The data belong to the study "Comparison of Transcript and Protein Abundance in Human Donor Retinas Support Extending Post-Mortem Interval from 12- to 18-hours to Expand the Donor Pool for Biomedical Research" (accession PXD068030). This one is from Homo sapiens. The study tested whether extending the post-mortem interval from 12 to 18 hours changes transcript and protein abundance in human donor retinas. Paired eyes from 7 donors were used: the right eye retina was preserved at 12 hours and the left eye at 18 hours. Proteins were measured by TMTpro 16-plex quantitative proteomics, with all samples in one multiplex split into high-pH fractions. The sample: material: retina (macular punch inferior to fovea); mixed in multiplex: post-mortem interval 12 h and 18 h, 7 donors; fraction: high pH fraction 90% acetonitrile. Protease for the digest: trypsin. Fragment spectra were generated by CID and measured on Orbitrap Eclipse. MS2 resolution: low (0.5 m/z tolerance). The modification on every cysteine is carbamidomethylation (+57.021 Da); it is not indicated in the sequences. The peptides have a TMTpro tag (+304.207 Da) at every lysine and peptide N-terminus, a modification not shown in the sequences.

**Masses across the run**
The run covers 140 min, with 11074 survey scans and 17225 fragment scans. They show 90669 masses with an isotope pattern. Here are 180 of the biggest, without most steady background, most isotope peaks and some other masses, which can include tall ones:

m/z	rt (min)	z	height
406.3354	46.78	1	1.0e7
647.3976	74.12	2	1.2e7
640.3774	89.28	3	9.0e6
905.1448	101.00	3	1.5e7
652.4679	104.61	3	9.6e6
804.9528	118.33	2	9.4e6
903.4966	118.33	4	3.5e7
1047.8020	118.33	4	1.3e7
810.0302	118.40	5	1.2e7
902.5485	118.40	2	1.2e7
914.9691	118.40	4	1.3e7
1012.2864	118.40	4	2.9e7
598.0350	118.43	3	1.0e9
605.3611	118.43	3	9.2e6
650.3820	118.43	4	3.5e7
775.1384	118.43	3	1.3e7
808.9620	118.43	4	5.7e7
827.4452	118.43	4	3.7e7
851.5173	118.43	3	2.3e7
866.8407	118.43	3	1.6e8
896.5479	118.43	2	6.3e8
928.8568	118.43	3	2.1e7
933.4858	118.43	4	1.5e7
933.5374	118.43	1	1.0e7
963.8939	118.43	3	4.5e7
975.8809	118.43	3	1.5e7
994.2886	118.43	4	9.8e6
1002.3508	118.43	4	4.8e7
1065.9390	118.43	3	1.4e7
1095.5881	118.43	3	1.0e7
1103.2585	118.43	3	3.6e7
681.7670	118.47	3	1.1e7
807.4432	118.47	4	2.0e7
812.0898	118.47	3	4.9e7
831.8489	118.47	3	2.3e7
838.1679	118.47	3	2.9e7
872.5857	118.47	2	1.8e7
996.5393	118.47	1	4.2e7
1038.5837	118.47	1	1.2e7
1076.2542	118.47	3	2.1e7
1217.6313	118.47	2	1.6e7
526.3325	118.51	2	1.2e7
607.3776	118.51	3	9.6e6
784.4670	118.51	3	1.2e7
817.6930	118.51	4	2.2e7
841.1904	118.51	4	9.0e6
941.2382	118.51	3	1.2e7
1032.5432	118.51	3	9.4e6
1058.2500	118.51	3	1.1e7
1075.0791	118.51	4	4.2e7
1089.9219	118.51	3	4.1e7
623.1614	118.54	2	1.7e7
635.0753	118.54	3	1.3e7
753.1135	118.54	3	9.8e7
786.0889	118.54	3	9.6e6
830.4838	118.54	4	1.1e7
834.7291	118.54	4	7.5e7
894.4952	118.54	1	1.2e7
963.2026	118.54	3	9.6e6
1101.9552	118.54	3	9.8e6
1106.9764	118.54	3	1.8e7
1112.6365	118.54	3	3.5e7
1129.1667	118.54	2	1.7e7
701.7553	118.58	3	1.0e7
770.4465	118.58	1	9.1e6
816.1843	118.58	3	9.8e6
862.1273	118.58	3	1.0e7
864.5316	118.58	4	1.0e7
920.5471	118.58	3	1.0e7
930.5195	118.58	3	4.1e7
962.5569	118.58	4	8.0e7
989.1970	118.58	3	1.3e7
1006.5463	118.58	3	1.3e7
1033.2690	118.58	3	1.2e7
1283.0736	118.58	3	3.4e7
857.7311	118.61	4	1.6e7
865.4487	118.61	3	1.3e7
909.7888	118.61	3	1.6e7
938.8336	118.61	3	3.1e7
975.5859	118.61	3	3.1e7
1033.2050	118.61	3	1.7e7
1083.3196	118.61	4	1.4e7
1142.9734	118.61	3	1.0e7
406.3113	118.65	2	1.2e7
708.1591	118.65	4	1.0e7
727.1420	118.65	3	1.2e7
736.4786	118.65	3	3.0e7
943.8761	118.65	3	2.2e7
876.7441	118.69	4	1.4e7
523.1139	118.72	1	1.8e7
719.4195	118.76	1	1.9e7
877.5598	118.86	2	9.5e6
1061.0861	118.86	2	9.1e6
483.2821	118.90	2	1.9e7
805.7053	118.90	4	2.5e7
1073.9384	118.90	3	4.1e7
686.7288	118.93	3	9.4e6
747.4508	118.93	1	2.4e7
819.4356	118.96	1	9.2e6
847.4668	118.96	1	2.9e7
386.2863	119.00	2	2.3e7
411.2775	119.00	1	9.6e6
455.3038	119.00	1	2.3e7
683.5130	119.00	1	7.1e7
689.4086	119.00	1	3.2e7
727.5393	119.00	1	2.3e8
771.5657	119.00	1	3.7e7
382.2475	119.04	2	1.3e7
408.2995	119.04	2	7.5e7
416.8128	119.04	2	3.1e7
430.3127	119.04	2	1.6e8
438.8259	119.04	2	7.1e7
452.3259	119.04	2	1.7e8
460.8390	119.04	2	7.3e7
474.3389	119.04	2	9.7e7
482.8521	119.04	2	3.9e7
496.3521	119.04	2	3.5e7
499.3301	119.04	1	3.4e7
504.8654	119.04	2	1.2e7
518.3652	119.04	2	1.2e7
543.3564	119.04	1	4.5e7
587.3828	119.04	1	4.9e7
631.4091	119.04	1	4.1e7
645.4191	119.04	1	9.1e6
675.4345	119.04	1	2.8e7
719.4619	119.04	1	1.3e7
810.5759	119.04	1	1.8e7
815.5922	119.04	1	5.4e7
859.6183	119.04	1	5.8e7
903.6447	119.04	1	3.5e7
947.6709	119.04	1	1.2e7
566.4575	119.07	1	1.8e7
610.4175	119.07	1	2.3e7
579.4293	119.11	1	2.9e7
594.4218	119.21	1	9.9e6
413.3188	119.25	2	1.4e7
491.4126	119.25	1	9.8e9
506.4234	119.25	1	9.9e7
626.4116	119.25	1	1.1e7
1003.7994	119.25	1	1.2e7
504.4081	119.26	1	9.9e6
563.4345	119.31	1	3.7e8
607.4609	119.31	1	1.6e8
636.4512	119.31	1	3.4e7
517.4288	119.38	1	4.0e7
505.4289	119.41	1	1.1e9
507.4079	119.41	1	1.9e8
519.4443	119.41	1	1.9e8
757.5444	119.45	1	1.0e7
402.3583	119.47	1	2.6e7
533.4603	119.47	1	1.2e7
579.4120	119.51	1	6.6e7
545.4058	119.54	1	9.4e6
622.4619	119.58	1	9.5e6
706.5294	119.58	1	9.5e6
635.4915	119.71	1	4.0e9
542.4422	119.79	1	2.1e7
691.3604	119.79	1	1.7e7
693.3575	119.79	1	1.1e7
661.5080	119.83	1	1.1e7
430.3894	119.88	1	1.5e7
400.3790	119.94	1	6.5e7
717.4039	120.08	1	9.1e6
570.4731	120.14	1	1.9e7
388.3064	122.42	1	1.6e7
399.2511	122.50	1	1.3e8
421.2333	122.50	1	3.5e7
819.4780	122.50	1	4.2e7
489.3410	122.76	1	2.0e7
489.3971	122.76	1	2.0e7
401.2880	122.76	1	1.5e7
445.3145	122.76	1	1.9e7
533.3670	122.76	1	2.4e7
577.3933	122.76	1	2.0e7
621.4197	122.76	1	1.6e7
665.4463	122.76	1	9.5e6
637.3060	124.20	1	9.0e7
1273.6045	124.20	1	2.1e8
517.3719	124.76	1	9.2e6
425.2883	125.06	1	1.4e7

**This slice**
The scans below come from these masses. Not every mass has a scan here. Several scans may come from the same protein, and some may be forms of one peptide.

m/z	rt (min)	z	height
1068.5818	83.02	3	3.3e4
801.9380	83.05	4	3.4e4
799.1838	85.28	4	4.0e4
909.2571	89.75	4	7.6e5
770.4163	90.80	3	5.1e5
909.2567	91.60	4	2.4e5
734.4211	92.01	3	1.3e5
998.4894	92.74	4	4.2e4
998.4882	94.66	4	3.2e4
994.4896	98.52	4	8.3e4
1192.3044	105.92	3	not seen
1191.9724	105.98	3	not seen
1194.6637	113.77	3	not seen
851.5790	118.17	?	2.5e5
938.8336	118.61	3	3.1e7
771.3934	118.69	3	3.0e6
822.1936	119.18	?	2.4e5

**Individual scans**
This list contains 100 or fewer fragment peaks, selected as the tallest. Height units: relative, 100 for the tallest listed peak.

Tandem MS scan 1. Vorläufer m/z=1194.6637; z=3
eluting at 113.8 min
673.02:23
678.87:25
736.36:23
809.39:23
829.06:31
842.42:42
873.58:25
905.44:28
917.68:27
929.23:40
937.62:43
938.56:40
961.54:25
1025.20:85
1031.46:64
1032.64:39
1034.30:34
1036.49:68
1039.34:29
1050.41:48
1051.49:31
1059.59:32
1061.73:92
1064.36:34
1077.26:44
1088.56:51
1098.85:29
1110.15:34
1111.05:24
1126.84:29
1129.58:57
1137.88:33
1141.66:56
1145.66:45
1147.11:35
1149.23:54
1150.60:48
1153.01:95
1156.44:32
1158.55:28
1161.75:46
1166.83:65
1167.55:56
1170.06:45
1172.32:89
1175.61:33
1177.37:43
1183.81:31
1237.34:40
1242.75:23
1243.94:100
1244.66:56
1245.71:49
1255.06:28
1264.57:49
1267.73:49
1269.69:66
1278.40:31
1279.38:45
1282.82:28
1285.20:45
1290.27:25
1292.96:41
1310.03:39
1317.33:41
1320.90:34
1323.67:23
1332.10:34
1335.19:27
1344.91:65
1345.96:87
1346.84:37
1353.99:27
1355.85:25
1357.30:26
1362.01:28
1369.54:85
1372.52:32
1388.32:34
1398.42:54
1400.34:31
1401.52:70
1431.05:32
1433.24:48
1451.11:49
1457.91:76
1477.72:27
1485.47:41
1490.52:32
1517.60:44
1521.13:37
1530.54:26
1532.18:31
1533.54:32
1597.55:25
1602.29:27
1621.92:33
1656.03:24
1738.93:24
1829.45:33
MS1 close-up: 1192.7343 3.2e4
Interpretation: VLSTLNVLVTPELLETGVECTASNDLGK selected as M+1 - 65% or something unlisted - 35%
Source protein: Cell surface glycoprotein MUC18 (MCAM, P43121), if the peptide is right
Peaks accounted for:
m/z 736.36: y4+
m/z 937.62: y6+
m/z 1269.69: y9+
m/z 1170.06: y19++
m/z 1243.94: b9+
m/z 1344.91: b10+
m/z 673.02: b10++
m/z 1126.84: b8-H2O+
m/z 1357.30: b23-H2O++
m/z 1656.03: y13+ or a13+

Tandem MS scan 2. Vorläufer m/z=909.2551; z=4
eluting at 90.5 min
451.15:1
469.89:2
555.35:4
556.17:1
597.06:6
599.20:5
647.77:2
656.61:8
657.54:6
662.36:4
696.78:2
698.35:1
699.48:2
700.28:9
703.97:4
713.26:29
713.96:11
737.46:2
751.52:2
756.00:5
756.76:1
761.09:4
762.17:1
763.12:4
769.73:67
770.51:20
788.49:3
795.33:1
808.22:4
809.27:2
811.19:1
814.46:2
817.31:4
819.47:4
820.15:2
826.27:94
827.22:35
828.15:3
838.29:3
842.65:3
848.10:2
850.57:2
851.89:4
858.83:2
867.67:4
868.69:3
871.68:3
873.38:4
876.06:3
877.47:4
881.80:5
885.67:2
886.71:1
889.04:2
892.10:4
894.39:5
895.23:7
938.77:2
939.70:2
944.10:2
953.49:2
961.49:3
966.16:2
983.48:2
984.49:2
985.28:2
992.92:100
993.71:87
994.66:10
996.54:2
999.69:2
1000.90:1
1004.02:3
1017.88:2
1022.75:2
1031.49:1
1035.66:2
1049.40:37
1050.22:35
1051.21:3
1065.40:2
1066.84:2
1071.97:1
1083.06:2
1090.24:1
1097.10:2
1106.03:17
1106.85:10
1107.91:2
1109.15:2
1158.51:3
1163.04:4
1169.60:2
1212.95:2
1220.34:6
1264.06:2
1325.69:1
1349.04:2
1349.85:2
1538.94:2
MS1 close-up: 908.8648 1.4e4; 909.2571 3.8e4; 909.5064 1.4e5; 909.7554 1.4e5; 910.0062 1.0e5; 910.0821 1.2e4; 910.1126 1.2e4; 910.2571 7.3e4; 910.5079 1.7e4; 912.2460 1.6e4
Interpretation: HIAQLAGNSDLILPVPAFNVIN[Deamidated]GGSHAGNK - 40% or HIAQLAGNSDLILPVPAFN[Deamidated]VINGGSHAGNK - 10% or something unlisted - 50%
These differ only in where the modification sits.
Source protein: Gamma-enolase (ENO2, P09104), if the peptide is right
Fragments explained for the leading candidate:
m/z 894.39: y15++
m/z 944.10: y16++
m/z 992.92: y17++
m/z 1049.40: y18++
m/z 1106.03: y19++
m/z 867.67: b5+
m/z 713.26: b11++
m/z 769.73: b12++
m/z 826.27: b13++

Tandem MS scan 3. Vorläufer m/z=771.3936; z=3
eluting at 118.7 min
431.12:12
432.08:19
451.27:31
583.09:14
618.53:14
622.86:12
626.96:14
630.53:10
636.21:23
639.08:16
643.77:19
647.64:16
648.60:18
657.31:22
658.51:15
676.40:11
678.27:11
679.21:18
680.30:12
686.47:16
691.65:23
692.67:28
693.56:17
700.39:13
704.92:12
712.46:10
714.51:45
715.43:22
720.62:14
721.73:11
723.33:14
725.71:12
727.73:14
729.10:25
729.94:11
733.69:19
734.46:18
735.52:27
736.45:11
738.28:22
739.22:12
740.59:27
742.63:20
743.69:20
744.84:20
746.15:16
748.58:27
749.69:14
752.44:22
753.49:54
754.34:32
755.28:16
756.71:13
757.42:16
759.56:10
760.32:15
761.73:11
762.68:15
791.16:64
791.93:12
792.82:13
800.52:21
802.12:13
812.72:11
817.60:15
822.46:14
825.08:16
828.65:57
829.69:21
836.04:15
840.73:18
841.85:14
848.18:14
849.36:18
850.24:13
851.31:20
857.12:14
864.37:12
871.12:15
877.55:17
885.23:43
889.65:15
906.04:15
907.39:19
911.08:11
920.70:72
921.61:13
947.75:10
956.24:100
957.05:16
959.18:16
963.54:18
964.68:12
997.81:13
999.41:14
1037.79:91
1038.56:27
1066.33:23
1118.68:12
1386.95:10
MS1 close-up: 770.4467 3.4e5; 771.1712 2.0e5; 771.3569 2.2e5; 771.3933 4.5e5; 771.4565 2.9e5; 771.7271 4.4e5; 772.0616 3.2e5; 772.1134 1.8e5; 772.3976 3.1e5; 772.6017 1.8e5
Interpretation: LAACFLDSMATLGLAAYGY - 60% or something unlisted - 40%
Source protein: Glycogen phosphorylase, liver form (PYGL, P06737) (or a close relative), if the peptide is right
Peaks accounted for:
m/z 657.31: y6+
m/z 714.51: y7+
m/z 999.41: y10+
m/z 828.65: b13++
m/z 885.23: b14++
m/z 920.70: b15++
m/z 956.24: b16++
m/z 1037.79: b17++
m/z 1066.33: b18++
m/z 791.16: b12-H2O++
m/z 715.43: y7+ isotope

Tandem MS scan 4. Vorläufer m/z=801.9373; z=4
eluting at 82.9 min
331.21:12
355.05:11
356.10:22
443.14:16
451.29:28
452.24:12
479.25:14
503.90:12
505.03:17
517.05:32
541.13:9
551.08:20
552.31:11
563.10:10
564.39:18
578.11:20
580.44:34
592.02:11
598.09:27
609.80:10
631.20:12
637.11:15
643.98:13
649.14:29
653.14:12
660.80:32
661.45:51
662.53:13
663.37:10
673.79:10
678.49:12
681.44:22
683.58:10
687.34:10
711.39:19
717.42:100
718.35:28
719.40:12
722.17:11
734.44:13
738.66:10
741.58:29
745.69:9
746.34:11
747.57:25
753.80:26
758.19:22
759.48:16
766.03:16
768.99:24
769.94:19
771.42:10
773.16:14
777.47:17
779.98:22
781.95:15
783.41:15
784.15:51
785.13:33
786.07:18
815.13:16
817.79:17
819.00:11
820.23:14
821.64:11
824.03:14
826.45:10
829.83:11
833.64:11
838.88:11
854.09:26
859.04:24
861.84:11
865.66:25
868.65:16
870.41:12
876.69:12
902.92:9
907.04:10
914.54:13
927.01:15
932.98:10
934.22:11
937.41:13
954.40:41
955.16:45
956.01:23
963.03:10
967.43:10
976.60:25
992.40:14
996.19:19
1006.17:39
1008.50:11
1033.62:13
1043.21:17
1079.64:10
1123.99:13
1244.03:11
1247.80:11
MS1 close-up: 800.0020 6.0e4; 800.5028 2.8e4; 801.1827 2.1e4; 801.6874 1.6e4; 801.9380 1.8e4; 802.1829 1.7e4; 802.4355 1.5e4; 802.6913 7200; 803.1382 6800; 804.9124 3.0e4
Interpretation: AGGAGVPAFYTPTGYGTLVQEGGSPIK selected as M+1 - 85% or something unlisted - 15%
Source protein: Succinyl-CoA:3-ketoacid coenzyme A transferase 1, mitochondrial (OXCT1, P55809)
Peaks accounted for:
m/z 451.29: y1+
m/z 564.39: y2+
m/z 661.45: y3+
m/z 954.40: y16++
m/z 717.42: b6+
m/z 517.05: b9++
m/z 1043.21: b19++
m/z 452.24: y1+ isotope
m/z 662.53: y3+ isotope
m/z 718.35: b6+ isotope

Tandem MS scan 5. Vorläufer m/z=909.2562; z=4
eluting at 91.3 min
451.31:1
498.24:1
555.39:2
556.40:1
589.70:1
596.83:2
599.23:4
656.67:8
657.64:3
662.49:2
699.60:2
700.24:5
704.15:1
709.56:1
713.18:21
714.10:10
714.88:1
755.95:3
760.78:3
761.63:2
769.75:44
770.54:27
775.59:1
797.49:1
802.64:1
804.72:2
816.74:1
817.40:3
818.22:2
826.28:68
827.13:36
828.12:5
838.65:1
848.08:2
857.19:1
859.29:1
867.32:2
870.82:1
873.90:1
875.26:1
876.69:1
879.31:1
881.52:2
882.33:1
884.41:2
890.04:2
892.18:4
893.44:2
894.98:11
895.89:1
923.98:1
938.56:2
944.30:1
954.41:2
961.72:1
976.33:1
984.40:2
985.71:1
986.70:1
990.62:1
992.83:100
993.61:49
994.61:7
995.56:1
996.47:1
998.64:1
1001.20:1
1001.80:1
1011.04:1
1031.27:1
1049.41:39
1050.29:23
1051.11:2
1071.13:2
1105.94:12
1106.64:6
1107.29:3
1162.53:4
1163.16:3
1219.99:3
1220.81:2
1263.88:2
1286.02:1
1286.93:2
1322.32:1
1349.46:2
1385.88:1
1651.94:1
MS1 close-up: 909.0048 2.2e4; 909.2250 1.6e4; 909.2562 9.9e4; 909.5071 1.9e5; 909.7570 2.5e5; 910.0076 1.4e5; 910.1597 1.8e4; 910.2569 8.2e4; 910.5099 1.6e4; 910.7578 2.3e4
Interpretation: HIAQLAGNSDLILPVPAFNVIN[Deamidated]GGSHAGNK - 60% or HIAQLAGNSDLILPVPAFN[Deamidated]VINGGSHAGNK - 15% or HIAQLAGNSDLILPVPAFNVINGGSHAGN[Deamidated]K - 5% or something unlisted - 20%
These differ only in where the modification sits.
Source protein: Gamma-enolase (ENO2, P09104), if the peptide is right
Fragments explained for the leading candidate:
m/z 596.83: y15+++
m/z 992.83: y17++
m/z 1049.41: y18++
m/z 1105.94: y19++
m/z 1162.53: y20++
m/z 1219.99: y21++
m/z 555.39: b2+
m/z 713.18: b11++
m/z 769.75: b12++
m/z 826.28: b13++
m/z 556.40: b2+ isotope

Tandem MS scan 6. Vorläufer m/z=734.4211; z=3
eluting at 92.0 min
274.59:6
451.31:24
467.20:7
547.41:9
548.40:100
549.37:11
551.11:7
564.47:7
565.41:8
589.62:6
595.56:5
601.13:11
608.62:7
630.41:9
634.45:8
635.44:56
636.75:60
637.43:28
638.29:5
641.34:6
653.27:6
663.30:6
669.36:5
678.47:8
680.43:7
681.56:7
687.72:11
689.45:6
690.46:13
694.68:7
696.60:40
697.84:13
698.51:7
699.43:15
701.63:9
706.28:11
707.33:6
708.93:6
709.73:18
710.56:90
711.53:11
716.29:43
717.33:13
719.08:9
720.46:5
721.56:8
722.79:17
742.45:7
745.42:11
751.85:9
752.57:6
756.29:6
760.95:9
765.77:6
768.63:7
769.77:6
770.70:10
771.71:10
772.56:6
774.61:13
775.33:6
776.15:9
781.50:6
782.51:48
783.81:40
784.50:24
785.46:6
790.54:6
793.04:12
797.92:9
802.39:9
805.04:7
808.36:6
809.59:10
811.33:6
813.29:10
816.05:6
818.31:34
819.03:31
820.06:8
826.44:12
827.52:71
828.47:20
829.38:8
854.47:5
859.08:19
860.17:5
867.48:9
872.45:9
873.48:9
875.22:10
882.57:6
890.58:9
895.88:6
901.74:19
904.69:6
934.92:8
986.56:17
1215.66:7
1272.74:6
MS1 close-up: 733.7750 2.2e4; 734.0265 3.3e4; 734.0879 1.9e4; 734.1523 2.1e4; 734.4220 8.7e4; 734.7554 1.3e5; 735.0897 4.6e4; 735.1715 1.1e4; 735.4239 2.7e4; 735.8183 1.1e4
Interpretation: LVIDQIDNGFFSPK - 99%
Source protein: Glycogen phosphorylase, liver form (PYGL, P06737)
Peaks accounted for:
m/z 451.31: y1+
m/z 548.40: y2+
m/z 635.44: y3+
m/z 782.51: y4+
m/z 986.56: y6+
m/z 630.41: b3+
m/z 745.42: b4+
m/z 873.48: b5+
m/z 1272.74: b9+
m/z 636.75: b9++
m/z 710.56: b10++
m/z 783.81: b11++
m/z 827.52: b12++
m/z 701.63: b10-H2O++
m/z 818.31: b12-H2O++
m/z 549.37: y2+ isotope

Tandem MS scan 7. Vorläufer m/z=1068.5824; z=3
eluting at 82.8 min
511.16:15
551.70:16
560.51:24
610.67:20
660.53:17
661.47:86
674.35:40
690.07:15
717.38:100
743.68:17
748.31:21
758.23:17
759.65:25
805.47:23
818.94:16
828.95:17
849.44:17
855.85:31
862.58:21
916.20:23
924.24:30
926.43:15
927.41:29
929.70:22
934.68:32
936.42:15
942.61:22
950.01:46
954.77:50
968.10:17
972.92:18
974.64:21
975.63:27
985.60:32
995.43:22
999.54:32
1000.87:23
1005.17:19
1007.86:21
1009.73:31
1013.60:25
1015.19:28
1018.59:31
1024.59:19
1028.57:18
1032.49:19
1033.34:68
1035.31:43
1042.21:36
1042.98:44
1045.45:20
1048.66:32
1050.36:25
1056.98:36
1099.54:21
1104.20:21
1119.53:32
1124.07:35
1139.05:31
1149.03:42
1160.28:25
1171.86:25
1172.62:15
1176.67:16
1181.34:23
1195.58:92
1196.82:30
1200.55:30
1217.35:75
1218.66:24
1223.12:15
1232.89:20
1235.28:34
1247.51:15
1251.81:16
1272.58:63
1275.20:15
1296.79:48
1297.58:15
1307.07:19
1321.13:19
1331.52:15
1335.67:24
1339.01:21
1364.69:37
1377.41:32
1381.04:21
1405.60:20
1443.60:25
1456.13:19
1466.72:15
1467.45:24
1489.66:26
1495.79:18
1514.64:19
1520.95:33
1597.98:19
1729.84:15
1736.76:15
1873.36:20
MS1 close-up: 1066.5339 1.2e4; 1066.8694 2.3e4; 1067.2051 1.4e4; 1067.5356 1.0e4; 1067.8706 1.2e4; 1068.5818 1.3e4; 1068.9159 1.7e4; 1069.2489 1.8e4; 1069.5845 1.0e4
Interpretation: AGGAGVPAFYTPTGYGTLVQEGGSPIK - 99%
Source protein: Succinyl-CoA:3-ketoacid coenzyme A transferase 1, mitochondrial (OXCT1, P55809)
Peaks accounted for:
m/z 661.47: y3+
m/z 805.47: y5+
m/z 862.58: y6+
m/z 1119.53: y8+
m/z 560.51: y8++
m/z 1218.66: y9+
m/z 855.85: y14++
m/z 954.77: y16++
m/z 1005.17: y17++
m/z 1160.28: y19++
m/z 717.38: b6+
m/z 1032.49: b9+
m/z 1296.79: b11+
m/z 1042.98: b19++
m/z 1171.86: b21++
m/z 1272.58: b24++
m/z 1321.13: b25++
m/z 1377.41: b26++
m/z 748.31: y4+ or b13++
m/z 1195.58: b10+ or y20++

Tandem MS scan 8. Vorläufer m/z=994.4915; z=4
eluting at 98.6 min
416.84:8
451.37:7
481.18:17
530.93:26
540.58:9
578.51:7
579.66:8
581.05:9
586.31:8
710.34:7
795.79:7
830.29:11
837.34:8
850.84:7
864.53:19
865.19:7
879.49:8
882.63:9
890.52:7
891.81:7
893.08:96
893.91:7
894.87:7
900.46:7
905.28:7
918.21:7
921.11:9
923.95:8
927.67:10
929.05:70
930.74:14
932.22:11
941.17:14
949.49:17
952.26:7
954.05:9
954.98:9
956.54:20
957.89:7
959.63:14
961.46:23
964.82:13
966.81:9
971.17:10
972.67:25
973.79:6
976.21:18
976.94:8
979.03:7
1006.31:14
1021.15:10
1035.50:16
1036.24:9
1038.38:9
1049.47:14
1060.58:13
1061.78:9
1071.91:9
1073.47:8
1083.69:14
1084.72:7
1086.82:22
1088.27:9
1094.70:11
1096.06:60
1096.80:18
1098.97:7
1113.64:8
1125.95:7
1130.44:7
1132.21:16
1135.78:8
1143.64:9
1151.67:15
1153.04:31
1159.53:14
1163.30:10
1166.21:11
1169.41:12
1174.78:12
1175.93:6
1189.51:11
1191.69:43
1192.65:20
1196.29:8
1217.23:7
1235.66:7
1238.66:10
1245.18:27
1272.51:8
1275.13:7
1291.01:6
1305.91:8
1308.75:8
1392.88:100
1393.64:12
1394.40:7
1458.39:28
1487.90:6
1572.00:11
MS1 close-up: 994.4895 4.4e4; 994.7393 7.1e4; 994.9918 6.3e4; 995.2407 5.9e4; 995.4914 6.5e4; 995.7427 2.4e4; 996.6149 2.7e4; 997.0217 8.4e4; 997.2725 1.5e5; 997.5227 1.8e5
Interpretation: IAGTNAEVMPAQWEFQIGPCEGISMGDHLWVAR - 99%
Source protein: Glutamine synthetase (GLUL, P15104)
Peaks accounted for:
m/z 586.31: y10++
m/z 864.53: y15++
m/z 893.08: y16++
m/z 949.49: y17++
m/z 1151.67: y20++
m/z 830.29: y21+++
m/z 1392.88: y24++
m/z 929.05: y24+++
m/z 1458.39: y25++
m/z 972.67: y25+++
m/z 961.46: b7+
m/z 1060.58: b8+
m/z 1191.69: b9+
m/z 1487.90: b12+
m/z 1096.06: b17++
m/z 879.49: y7-NH3+
m/z 1235.66: y21-H2O++
m/z 1192.65: b9+ isotope

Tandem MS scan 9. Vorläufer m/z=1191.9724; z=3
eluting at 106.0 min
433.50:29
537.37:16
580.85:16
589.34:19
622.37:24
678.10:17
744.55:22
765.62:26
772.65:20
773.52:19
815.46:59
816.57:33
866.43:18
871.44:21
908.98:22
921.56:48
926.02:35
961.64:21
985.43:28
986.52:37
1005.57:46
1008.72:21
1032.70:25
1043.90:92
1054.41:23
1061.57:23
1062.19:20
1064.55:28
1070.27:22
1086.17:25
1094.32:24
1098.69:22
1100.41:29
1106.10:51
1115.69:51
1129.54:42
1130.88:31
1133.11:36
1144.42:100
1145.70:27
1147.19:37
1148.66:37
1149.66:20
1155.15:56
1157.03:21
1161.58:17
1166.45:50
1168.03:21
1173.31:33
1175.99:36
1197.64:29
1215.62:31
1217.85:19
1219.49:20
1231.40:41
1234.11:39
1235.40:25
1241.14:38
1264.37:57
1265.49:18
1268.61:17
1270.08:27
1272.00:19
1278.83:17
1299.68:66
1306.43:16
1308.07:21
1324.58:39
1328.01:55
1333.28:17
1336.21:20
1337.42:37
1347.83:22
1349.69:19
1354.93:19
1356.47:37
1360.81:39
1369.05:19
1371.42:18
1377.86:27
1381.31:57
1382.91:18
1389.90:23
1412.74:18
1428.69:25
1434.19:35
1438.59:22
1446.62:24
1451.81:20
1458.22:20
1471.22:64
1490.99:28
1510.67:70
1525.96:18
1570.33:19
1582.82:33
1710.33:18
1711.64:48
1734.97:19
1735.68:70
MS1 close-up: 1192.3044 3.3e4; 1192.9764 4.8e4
Interpretation: GPVTIPYPLFQSHVEDLYVEGLPEGIPFR - 90%
Source protein: General transcription factor II-I (GTF2I, P78347)
Peaks accounted for:
m/z 589.34: y5+
m/z 815.46: y7+
m/z 1166.45: y20++
m/z 1272.00: y22++
m/z 1458.22: y25++
m/z 1032.70: b7+
m/z 1129.54: b8+
m/z 1389.90: b10+
m/z 871.44: b13++
m/z 1428.69: b23++
m/z 1371.42: b22-H2O++
m/z 816.57: y7+ isotope

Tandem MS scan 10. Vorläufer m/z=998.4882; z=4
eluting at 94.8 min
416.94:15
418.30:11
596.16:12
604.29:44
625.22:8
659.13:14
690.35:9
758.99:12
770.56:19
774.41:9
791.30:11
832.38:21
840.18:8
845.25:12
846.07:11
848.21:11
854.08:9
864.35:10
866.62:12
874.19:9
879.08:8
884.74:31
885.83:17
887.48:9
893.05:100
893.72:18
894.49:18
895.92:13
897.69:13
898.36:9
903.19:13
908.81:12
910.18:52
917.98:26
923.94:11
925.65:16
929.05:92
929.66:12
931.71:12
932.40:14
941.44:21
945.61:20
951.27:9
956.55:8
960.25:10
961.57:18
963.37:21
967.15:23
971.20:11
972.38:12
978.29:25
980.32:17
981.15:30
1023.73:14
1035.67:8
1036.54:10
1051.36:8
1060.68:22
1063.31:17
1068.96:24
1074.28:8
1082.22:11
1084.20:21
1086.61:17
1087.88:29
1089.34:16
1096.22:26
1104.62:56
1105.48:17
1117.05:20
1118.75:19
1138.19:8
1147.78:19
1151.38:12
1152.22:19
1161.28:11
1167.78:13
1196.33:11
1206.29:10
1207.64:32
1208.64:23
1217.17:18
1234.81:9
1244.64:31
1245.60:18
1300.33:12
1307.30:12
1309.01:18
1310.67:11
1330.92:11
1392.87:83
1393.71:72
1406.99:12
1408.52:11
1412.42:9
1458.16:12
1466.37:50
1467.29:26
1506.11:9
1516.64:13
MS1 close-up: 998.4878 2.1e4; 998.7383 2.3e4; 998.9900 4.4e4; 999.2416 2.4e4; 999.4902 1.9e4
Compared with scan 8, this peptide measures about 15.99 Da heavier. The peaks in common include scan 8's b7+, b8+, y16++, y24++ and y24+++. Moved by the same mass, divided by the ion's charge: that scan's b9+ to 1207.64, y25++ to 1466.37.
Interpretation: IAGTNAEVM[Oxidation]PAQWEFQIGPCEGISMGDHLWVAR - 90%
Source protein: Glutamine synthetase (GLUL, P15104)
Peaks accounted for:
m/z 893.05: y16++
m/z 1244.64: y21++
m/z 1392.87: y24++
m/z 929.05: y24+++
m/z 1466.37: y25++
m/z 418.30: b1+
m/z 832.38: b6+
m/z 961.57: b7+
m/z 1060.68: b8+
m/z 1207.64: b9+
m/z 604.29: b9++
m/z 910.18: b14++
m/z 1208.64: b9+ isotope

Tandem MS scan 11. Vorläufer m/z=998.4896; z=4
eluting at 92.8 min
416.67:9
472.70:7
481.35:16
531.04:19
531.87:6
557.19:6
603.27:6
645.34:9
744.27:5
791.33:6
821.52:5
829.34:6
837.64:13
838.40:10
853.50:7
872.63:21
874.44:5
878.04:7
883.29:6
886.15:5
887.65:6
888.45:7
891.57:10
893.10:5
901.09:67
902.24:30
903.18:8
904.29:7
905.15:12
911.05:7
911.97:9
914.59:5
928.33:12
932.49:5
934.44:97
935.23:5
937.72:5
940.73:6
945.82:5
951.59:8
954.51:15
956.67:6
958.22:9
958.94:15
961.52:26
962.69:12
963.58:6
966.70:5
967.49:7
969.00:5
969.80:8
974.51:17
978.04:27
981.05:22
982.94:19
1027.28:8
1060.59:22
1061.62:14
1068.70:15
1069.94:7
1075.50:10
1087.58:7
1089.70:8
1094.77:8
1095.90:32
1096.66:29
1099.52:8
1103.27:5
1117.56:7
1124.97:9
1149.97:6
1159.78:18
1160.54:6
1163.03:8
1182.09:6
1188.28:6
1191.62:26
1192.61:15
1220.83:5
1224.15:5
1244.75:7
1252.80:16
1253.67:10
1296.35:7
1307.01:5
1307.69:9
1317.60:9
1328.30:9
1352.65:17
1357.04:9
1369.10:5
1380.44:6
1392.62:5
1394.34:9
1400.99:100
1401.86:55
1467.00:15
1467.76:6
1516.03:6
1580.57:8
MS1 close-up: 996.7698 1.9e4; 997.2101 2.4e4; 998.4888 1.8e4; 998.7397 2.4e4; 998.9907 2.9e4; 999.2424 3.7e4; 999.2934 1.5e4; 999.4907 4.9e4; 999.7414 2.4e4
Compared with scan 8, the neutral mass is about 15.99 Da heavier. Recurring here: scan 8's b7+, b8+, b9+ and b17++. Moved by the same mass, divided by the ion's charge: that scan's y16++ to 901.09, y20++ to 1159.78, y24++ to 1400.99, y24+++ to 934.44, y25+++ to 978.04.
Interpretation: IAGTNAEVMPAQWEFQIGPCEGISM[Oxidation]GDHLWVAR - 85% or something unlisted - 15%
Source protein: Glutamine synthetase (GLUL, P15104)
Peaks accounted for:
m/z 901.09: y16++
m/z 1159.78: y20++
m/z 1252.80: y21++
m/z 1400.99: y24++
m/z 934.44: y24+++
m/z 978.04: y25+++
m/z 1580.57: y27++
m/z 961.52: b7+
m/z 1060.59: b8+
m/z 1191.62: b9+
m/z 1095.90: b17++
m/z 1124.97: b18++
m/z 1317.60: b21++
m/z 1307.69: y22-H2O++
m/z 531.04: b8++ or y4+
m/z 962.69: b7+ isotope
m/z 1061.62: b8+ isotope
m/z 1192.61: b9+ isotope

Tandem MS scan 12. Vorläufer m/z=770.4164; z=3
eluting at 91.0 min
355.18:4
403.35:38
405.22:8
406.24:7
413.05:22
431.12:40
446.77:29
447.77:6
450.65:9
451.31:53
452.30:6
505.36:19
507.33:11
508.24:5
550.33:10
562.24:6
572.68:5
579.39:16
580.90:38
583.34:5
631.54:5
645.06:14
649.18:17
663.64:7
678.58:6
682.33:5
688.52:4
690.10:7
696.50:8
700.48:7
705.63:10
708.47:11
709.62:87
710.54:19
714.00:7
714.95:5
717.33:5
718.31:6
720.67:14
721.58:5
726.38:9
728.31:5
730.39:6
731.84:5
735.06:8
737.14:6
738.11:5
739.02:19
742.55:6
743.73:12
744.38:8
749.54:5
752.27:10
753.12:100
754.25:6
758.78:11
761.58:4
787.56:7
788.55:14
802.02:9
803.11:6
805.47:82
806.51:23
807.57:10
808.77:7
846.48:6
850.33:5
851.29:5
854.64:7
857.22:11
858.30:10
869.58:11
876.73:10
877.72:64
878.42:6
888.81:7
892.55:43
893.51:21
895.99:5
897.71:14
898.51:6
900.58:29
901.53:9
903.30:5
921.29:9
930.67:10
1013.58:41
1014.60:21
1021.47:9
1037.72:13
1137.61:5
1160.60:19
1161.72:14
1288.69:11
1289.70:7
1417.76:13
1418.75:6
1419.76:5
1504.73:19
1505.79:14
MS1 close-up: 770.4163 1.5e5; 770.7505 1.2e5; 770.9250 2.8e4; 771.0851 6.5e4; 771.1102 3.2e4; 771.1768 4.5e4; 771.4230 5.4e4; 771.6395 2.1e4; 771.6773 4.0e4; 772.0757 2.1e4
Interpretation: DYFGLLFQESPEQK - 99%
Source protein: Band 4.1-like protein 2 (EPB41L2, O43491)
Peaks accounted for:
m/z 451.31: y1+
m/z 579.39: y2+
m/z 708.47: y3+
m/z 805.47: y4+
m/z 403.35: y4++
m/z 892.55: y5+
m/z 446.77: y5++
m/z 1021.47: y6+
m/z 649.18: y8++
m/z 705.63: y9++
m/z 583.34: b2+
m/z 730.39: b3+
m/z 900.58: b5+
m/z 1013.58: b6+
m/z 507.33: b6++
m/z 1160.60: b7+
m/z 580.90: b7++
m/z 1288.69: b8+
m/z 645.06: b8++
m/z 1417.76: b9+
m/z 709.62: b9++
m/z 1504.73: b10+
m/z 753.12: b10++
m/z 788.55: y4-NH3+
m/z 696.50: y9-H2O++
m/z 700.48: b9-H2O++
m/z 452.30: y1+ isotope
m/z 806.51: y4+ isotope
m/z 893.51: y5+ isotope
m/z 901.53: b5+ isotope
m/z 1014.60: b6+ isotope
m/z 1161.72: b7+ isotope
m/z 1289.70: b8+ isotope
m/z 1418.75: b9+ isotope
m/z 1505.79: b10+ isotope

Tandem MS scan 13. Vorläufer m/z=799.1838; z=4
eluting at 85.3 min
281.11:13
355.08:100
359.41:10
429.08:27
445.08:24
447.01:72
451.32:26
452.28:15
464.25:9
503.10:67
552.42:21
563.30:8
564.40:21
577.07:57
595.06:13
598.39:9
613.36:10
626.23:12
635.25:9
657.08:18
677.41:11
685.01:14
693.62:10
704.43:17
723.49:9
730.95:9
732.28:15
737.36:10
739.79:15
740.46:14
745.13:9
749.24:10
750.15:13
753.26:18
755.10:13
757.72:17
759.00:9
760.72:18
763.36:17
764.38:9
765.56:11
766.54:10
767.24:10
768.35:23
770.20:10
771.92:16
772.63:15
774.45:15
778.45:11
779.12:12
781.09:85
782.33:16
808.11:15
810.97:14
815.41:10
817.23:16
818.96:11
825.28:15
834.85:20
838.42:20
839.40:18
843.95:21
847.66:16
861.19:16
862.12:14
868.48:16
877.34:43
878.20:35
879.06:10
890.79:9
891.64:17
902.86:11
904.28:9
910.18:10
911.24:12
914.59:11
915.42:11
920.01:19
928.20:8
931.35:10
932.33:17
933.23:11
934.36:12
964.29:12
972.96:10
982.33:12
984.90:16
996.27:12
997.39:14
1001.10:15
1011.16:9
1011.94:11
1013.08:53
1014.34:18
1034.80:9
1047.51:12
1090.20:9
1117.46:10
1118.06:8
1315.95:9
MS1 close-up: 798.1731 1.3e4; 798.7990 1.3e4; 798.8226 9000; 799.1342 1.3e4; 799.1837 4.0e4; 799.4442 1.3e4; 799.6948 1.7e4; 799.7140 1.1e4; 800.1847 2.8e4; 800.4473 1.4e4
Interpretation: AASTSMVPVAVTAAVAPVLSINSDFSDLR - 60% or something unlisted - 40%
Source protein: Cell division cycle protein 23 homolog (CDC23, Q9UJX2), if the peptide is right
Peaks accounted for:
m/z 817.23: y15++
m/z 447.01: b2+
m/z 635.25: b4+
m/z 781.09: b14++
m/z 704.43: b5-H2O+

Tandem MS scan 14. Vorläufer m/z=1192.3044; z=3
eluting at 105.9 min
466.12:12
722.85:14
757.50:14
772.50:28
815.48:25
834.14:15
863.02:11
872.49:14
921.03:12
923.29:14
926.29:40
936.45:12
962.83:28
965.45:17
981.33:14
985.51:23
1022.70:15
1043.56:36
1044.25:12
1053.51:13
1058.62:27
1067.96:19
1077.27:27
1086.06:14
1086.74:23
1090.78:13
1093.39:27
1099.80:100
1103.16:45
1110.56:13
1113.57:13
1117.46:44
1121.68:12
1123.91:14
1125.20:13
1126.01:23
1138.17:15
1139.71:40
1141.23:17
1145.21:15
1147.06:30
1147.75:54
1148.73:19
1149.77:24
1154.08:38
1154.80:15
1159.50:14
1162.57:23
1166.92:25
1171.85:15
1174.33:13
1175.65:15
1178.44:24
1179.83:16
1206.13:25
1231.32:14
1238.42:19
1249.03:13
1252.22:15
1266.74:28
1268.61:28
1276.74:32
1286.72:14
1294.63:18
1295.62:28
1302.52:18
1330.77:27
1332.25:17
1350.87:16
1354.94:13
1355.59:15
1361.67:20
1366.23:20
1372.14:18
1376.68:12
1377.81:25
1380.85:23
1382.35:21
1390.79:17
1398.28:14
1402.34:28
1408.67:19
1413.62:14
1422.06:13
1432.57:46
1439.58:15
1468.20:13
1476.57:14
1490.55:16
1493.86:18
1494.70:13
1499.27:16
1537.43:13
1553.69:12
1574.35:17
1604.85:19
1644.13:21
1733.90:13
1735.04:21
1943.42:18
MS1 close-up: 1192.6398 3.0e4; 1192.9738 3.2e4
Interpretation: GPVTIPYPLFQ[Deamidated]SHVEDLYVEGLPEGIPFR - 40% or something unlisted - 60%
Source protein: General transcription factor II-I (GTF2I, P78347), if the peptide is right
Peaks accounted for:
m/z 815.48: y7+
m/z 1376.68: y12+
m/z 1604.85: y14+
m/z 1733.90: y15+
m/z 1402.34: y24++
m/z 772.50: b5+
m/z 1043.56: b16++
m/z 1099.80: b17++
m/z 1231.32: b19++
m/z 1295.62: b20++
m/z 1380.85: b22++
m/z 1493.86: b24++
m/z 985.51: y9+ or y17++

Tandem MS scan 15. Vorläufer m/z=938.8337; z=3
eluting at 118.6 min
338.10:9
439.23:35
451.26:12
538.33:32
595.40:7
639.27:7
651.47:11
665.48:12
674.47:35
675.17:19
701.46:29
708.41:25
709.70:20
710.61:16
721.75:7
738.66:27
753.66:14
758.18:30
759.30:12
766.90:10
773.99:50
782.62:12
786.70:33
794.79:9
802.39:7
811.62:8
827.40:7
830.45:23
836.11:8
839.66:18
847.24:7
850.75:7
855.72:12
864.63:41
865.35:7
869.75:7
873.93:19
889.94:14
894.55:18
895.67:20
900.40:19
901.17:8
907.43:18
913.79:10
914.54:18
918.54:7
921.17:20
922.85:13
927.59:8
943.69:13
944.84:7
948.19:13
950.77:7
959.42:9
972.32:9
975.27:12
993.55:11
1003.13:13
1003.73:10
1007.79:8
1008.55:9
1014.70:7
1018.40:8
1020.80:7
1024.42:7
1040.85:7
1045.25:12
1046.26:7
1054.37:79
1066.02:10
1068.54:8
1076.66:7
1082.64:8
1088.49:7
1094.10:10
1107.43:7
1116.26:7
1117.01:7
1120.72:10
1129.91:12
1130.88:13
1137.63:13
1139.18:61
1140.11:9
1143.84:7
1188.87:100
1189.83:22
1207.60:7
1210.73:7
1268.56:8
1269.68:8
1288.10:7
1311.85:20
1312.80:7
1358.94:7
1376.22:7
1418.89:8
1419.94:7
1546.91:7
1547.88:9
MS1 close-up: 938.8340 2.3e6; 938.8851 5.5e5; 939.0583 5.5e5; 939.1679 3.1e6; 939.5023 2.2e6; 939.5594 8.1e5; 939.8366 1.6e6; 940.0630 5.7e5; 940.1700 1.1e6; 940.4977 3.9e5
Interpretation: IDLIAIADFAAGAMENWGLVTYR - 90%
Source protein: Puromycin-sensitive aminopeptidase (NPEPPS, P55786)
Peaks accounted for:
m/z 338.10: y2+
m/z 439.23: y3+
m/z 538.33: y4+
m/z 651.47: y5+
m/z 708.41: y6+
m/z 894.55: y7+
m/z 1008.55: y8+
m/z 1137.63: y9+
m/z 1268.56: y10+
m/z 943.69: b6+
m/z 1014.70: b7+
m/z 674.47: b10++
m/z 1418.89: b11+
m/z 738.66: b12++
m/z 1546.91: b13+
m/z 773.99: b13++
m/z 839.66: b14++
m/z 1054.37: b17++
m/z 1082.64: b18++
m/z 1139.18: b19++
m/z 1188.87: b20++
m/z 927.59: y17-H2O++
m/z 1045.25: b17-H2O++
m/z 1311.85: b22-H2O++
m/z 830.45: b5+ or b14-H2O++
m/z 944.84: b6+ isotope
m/z 1419.94: b11+ isotope

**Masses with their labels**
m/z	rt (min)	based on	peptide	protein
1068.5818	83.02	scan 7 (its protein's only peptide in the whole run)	AGGAGVPAFYTPTGYGTLVQEGGSPIK	OXCT1 (rests on one peptide)
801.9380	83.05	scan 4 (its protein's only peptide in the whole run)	AGGAGVPAFYTPTGYGTLVQEGGSPIK selected as M+1	OXCT1 (rests on one peptide)
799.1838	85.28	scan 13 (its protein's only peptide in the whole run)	AASTSMVPVAVTAAVAPVLSINSDFSDLR (uncertain)	CDC23, if the peptide is right (rests on one peptide)
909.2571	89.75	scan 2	HIAQLAGNSDLILPVPAFNVIN[Deamidated]GGSHAGNK (only a guess)	ENO2, if the peptide is right
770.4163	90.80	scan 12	DYFGLLFQESPEQK	EPB41L2
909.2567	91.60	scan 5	HIAQLAGNSDLILPVPAFNVIN[Deamidated]GGSHAGNK (uncertain)	ENO2, if the peptide is right
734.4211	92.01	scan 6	LVIDQIDNGFFSPK	PYGL
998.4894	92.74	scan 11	IAGTNAEVMPAQWEFQIGPCEGISM[Oxidation]GDHLWVAR	GLUL
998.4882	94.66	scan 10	IAGTNAEVM[Oxidation]PAQWEFQIGPCEGISMGDHLWVAR	GLUL
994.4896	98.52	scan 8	IAGTNAEVMPAQWEFQIGPCEGISMGDHLWVAR	GLUL
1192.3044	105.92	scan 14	GPVTIPYPLFQ[Deamidated]SHVEDLYVEGLPEGIPFR (only a guess)	GTF2I, if the peptide is right
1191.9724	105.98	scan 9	GPVTIPYPLFQSHVEDLYVEGLPEGIPFR	GTF2I
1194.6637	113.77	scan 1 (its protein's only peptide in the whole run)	VLSTLNVLVTPELLETGVECTASNDLGK selected as M+1 (uncertain)	MCAM, if the peptide is right (rests on one peptide)
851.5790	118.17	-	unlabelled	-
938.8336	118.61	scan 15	IDLIAIADFAAGAMENWGLVTYR	NPEPPS
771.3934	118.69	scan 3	LAACFLDSMATLGLAAYGY (uncertain)	PYGL (or a close relative), if the peptide is right
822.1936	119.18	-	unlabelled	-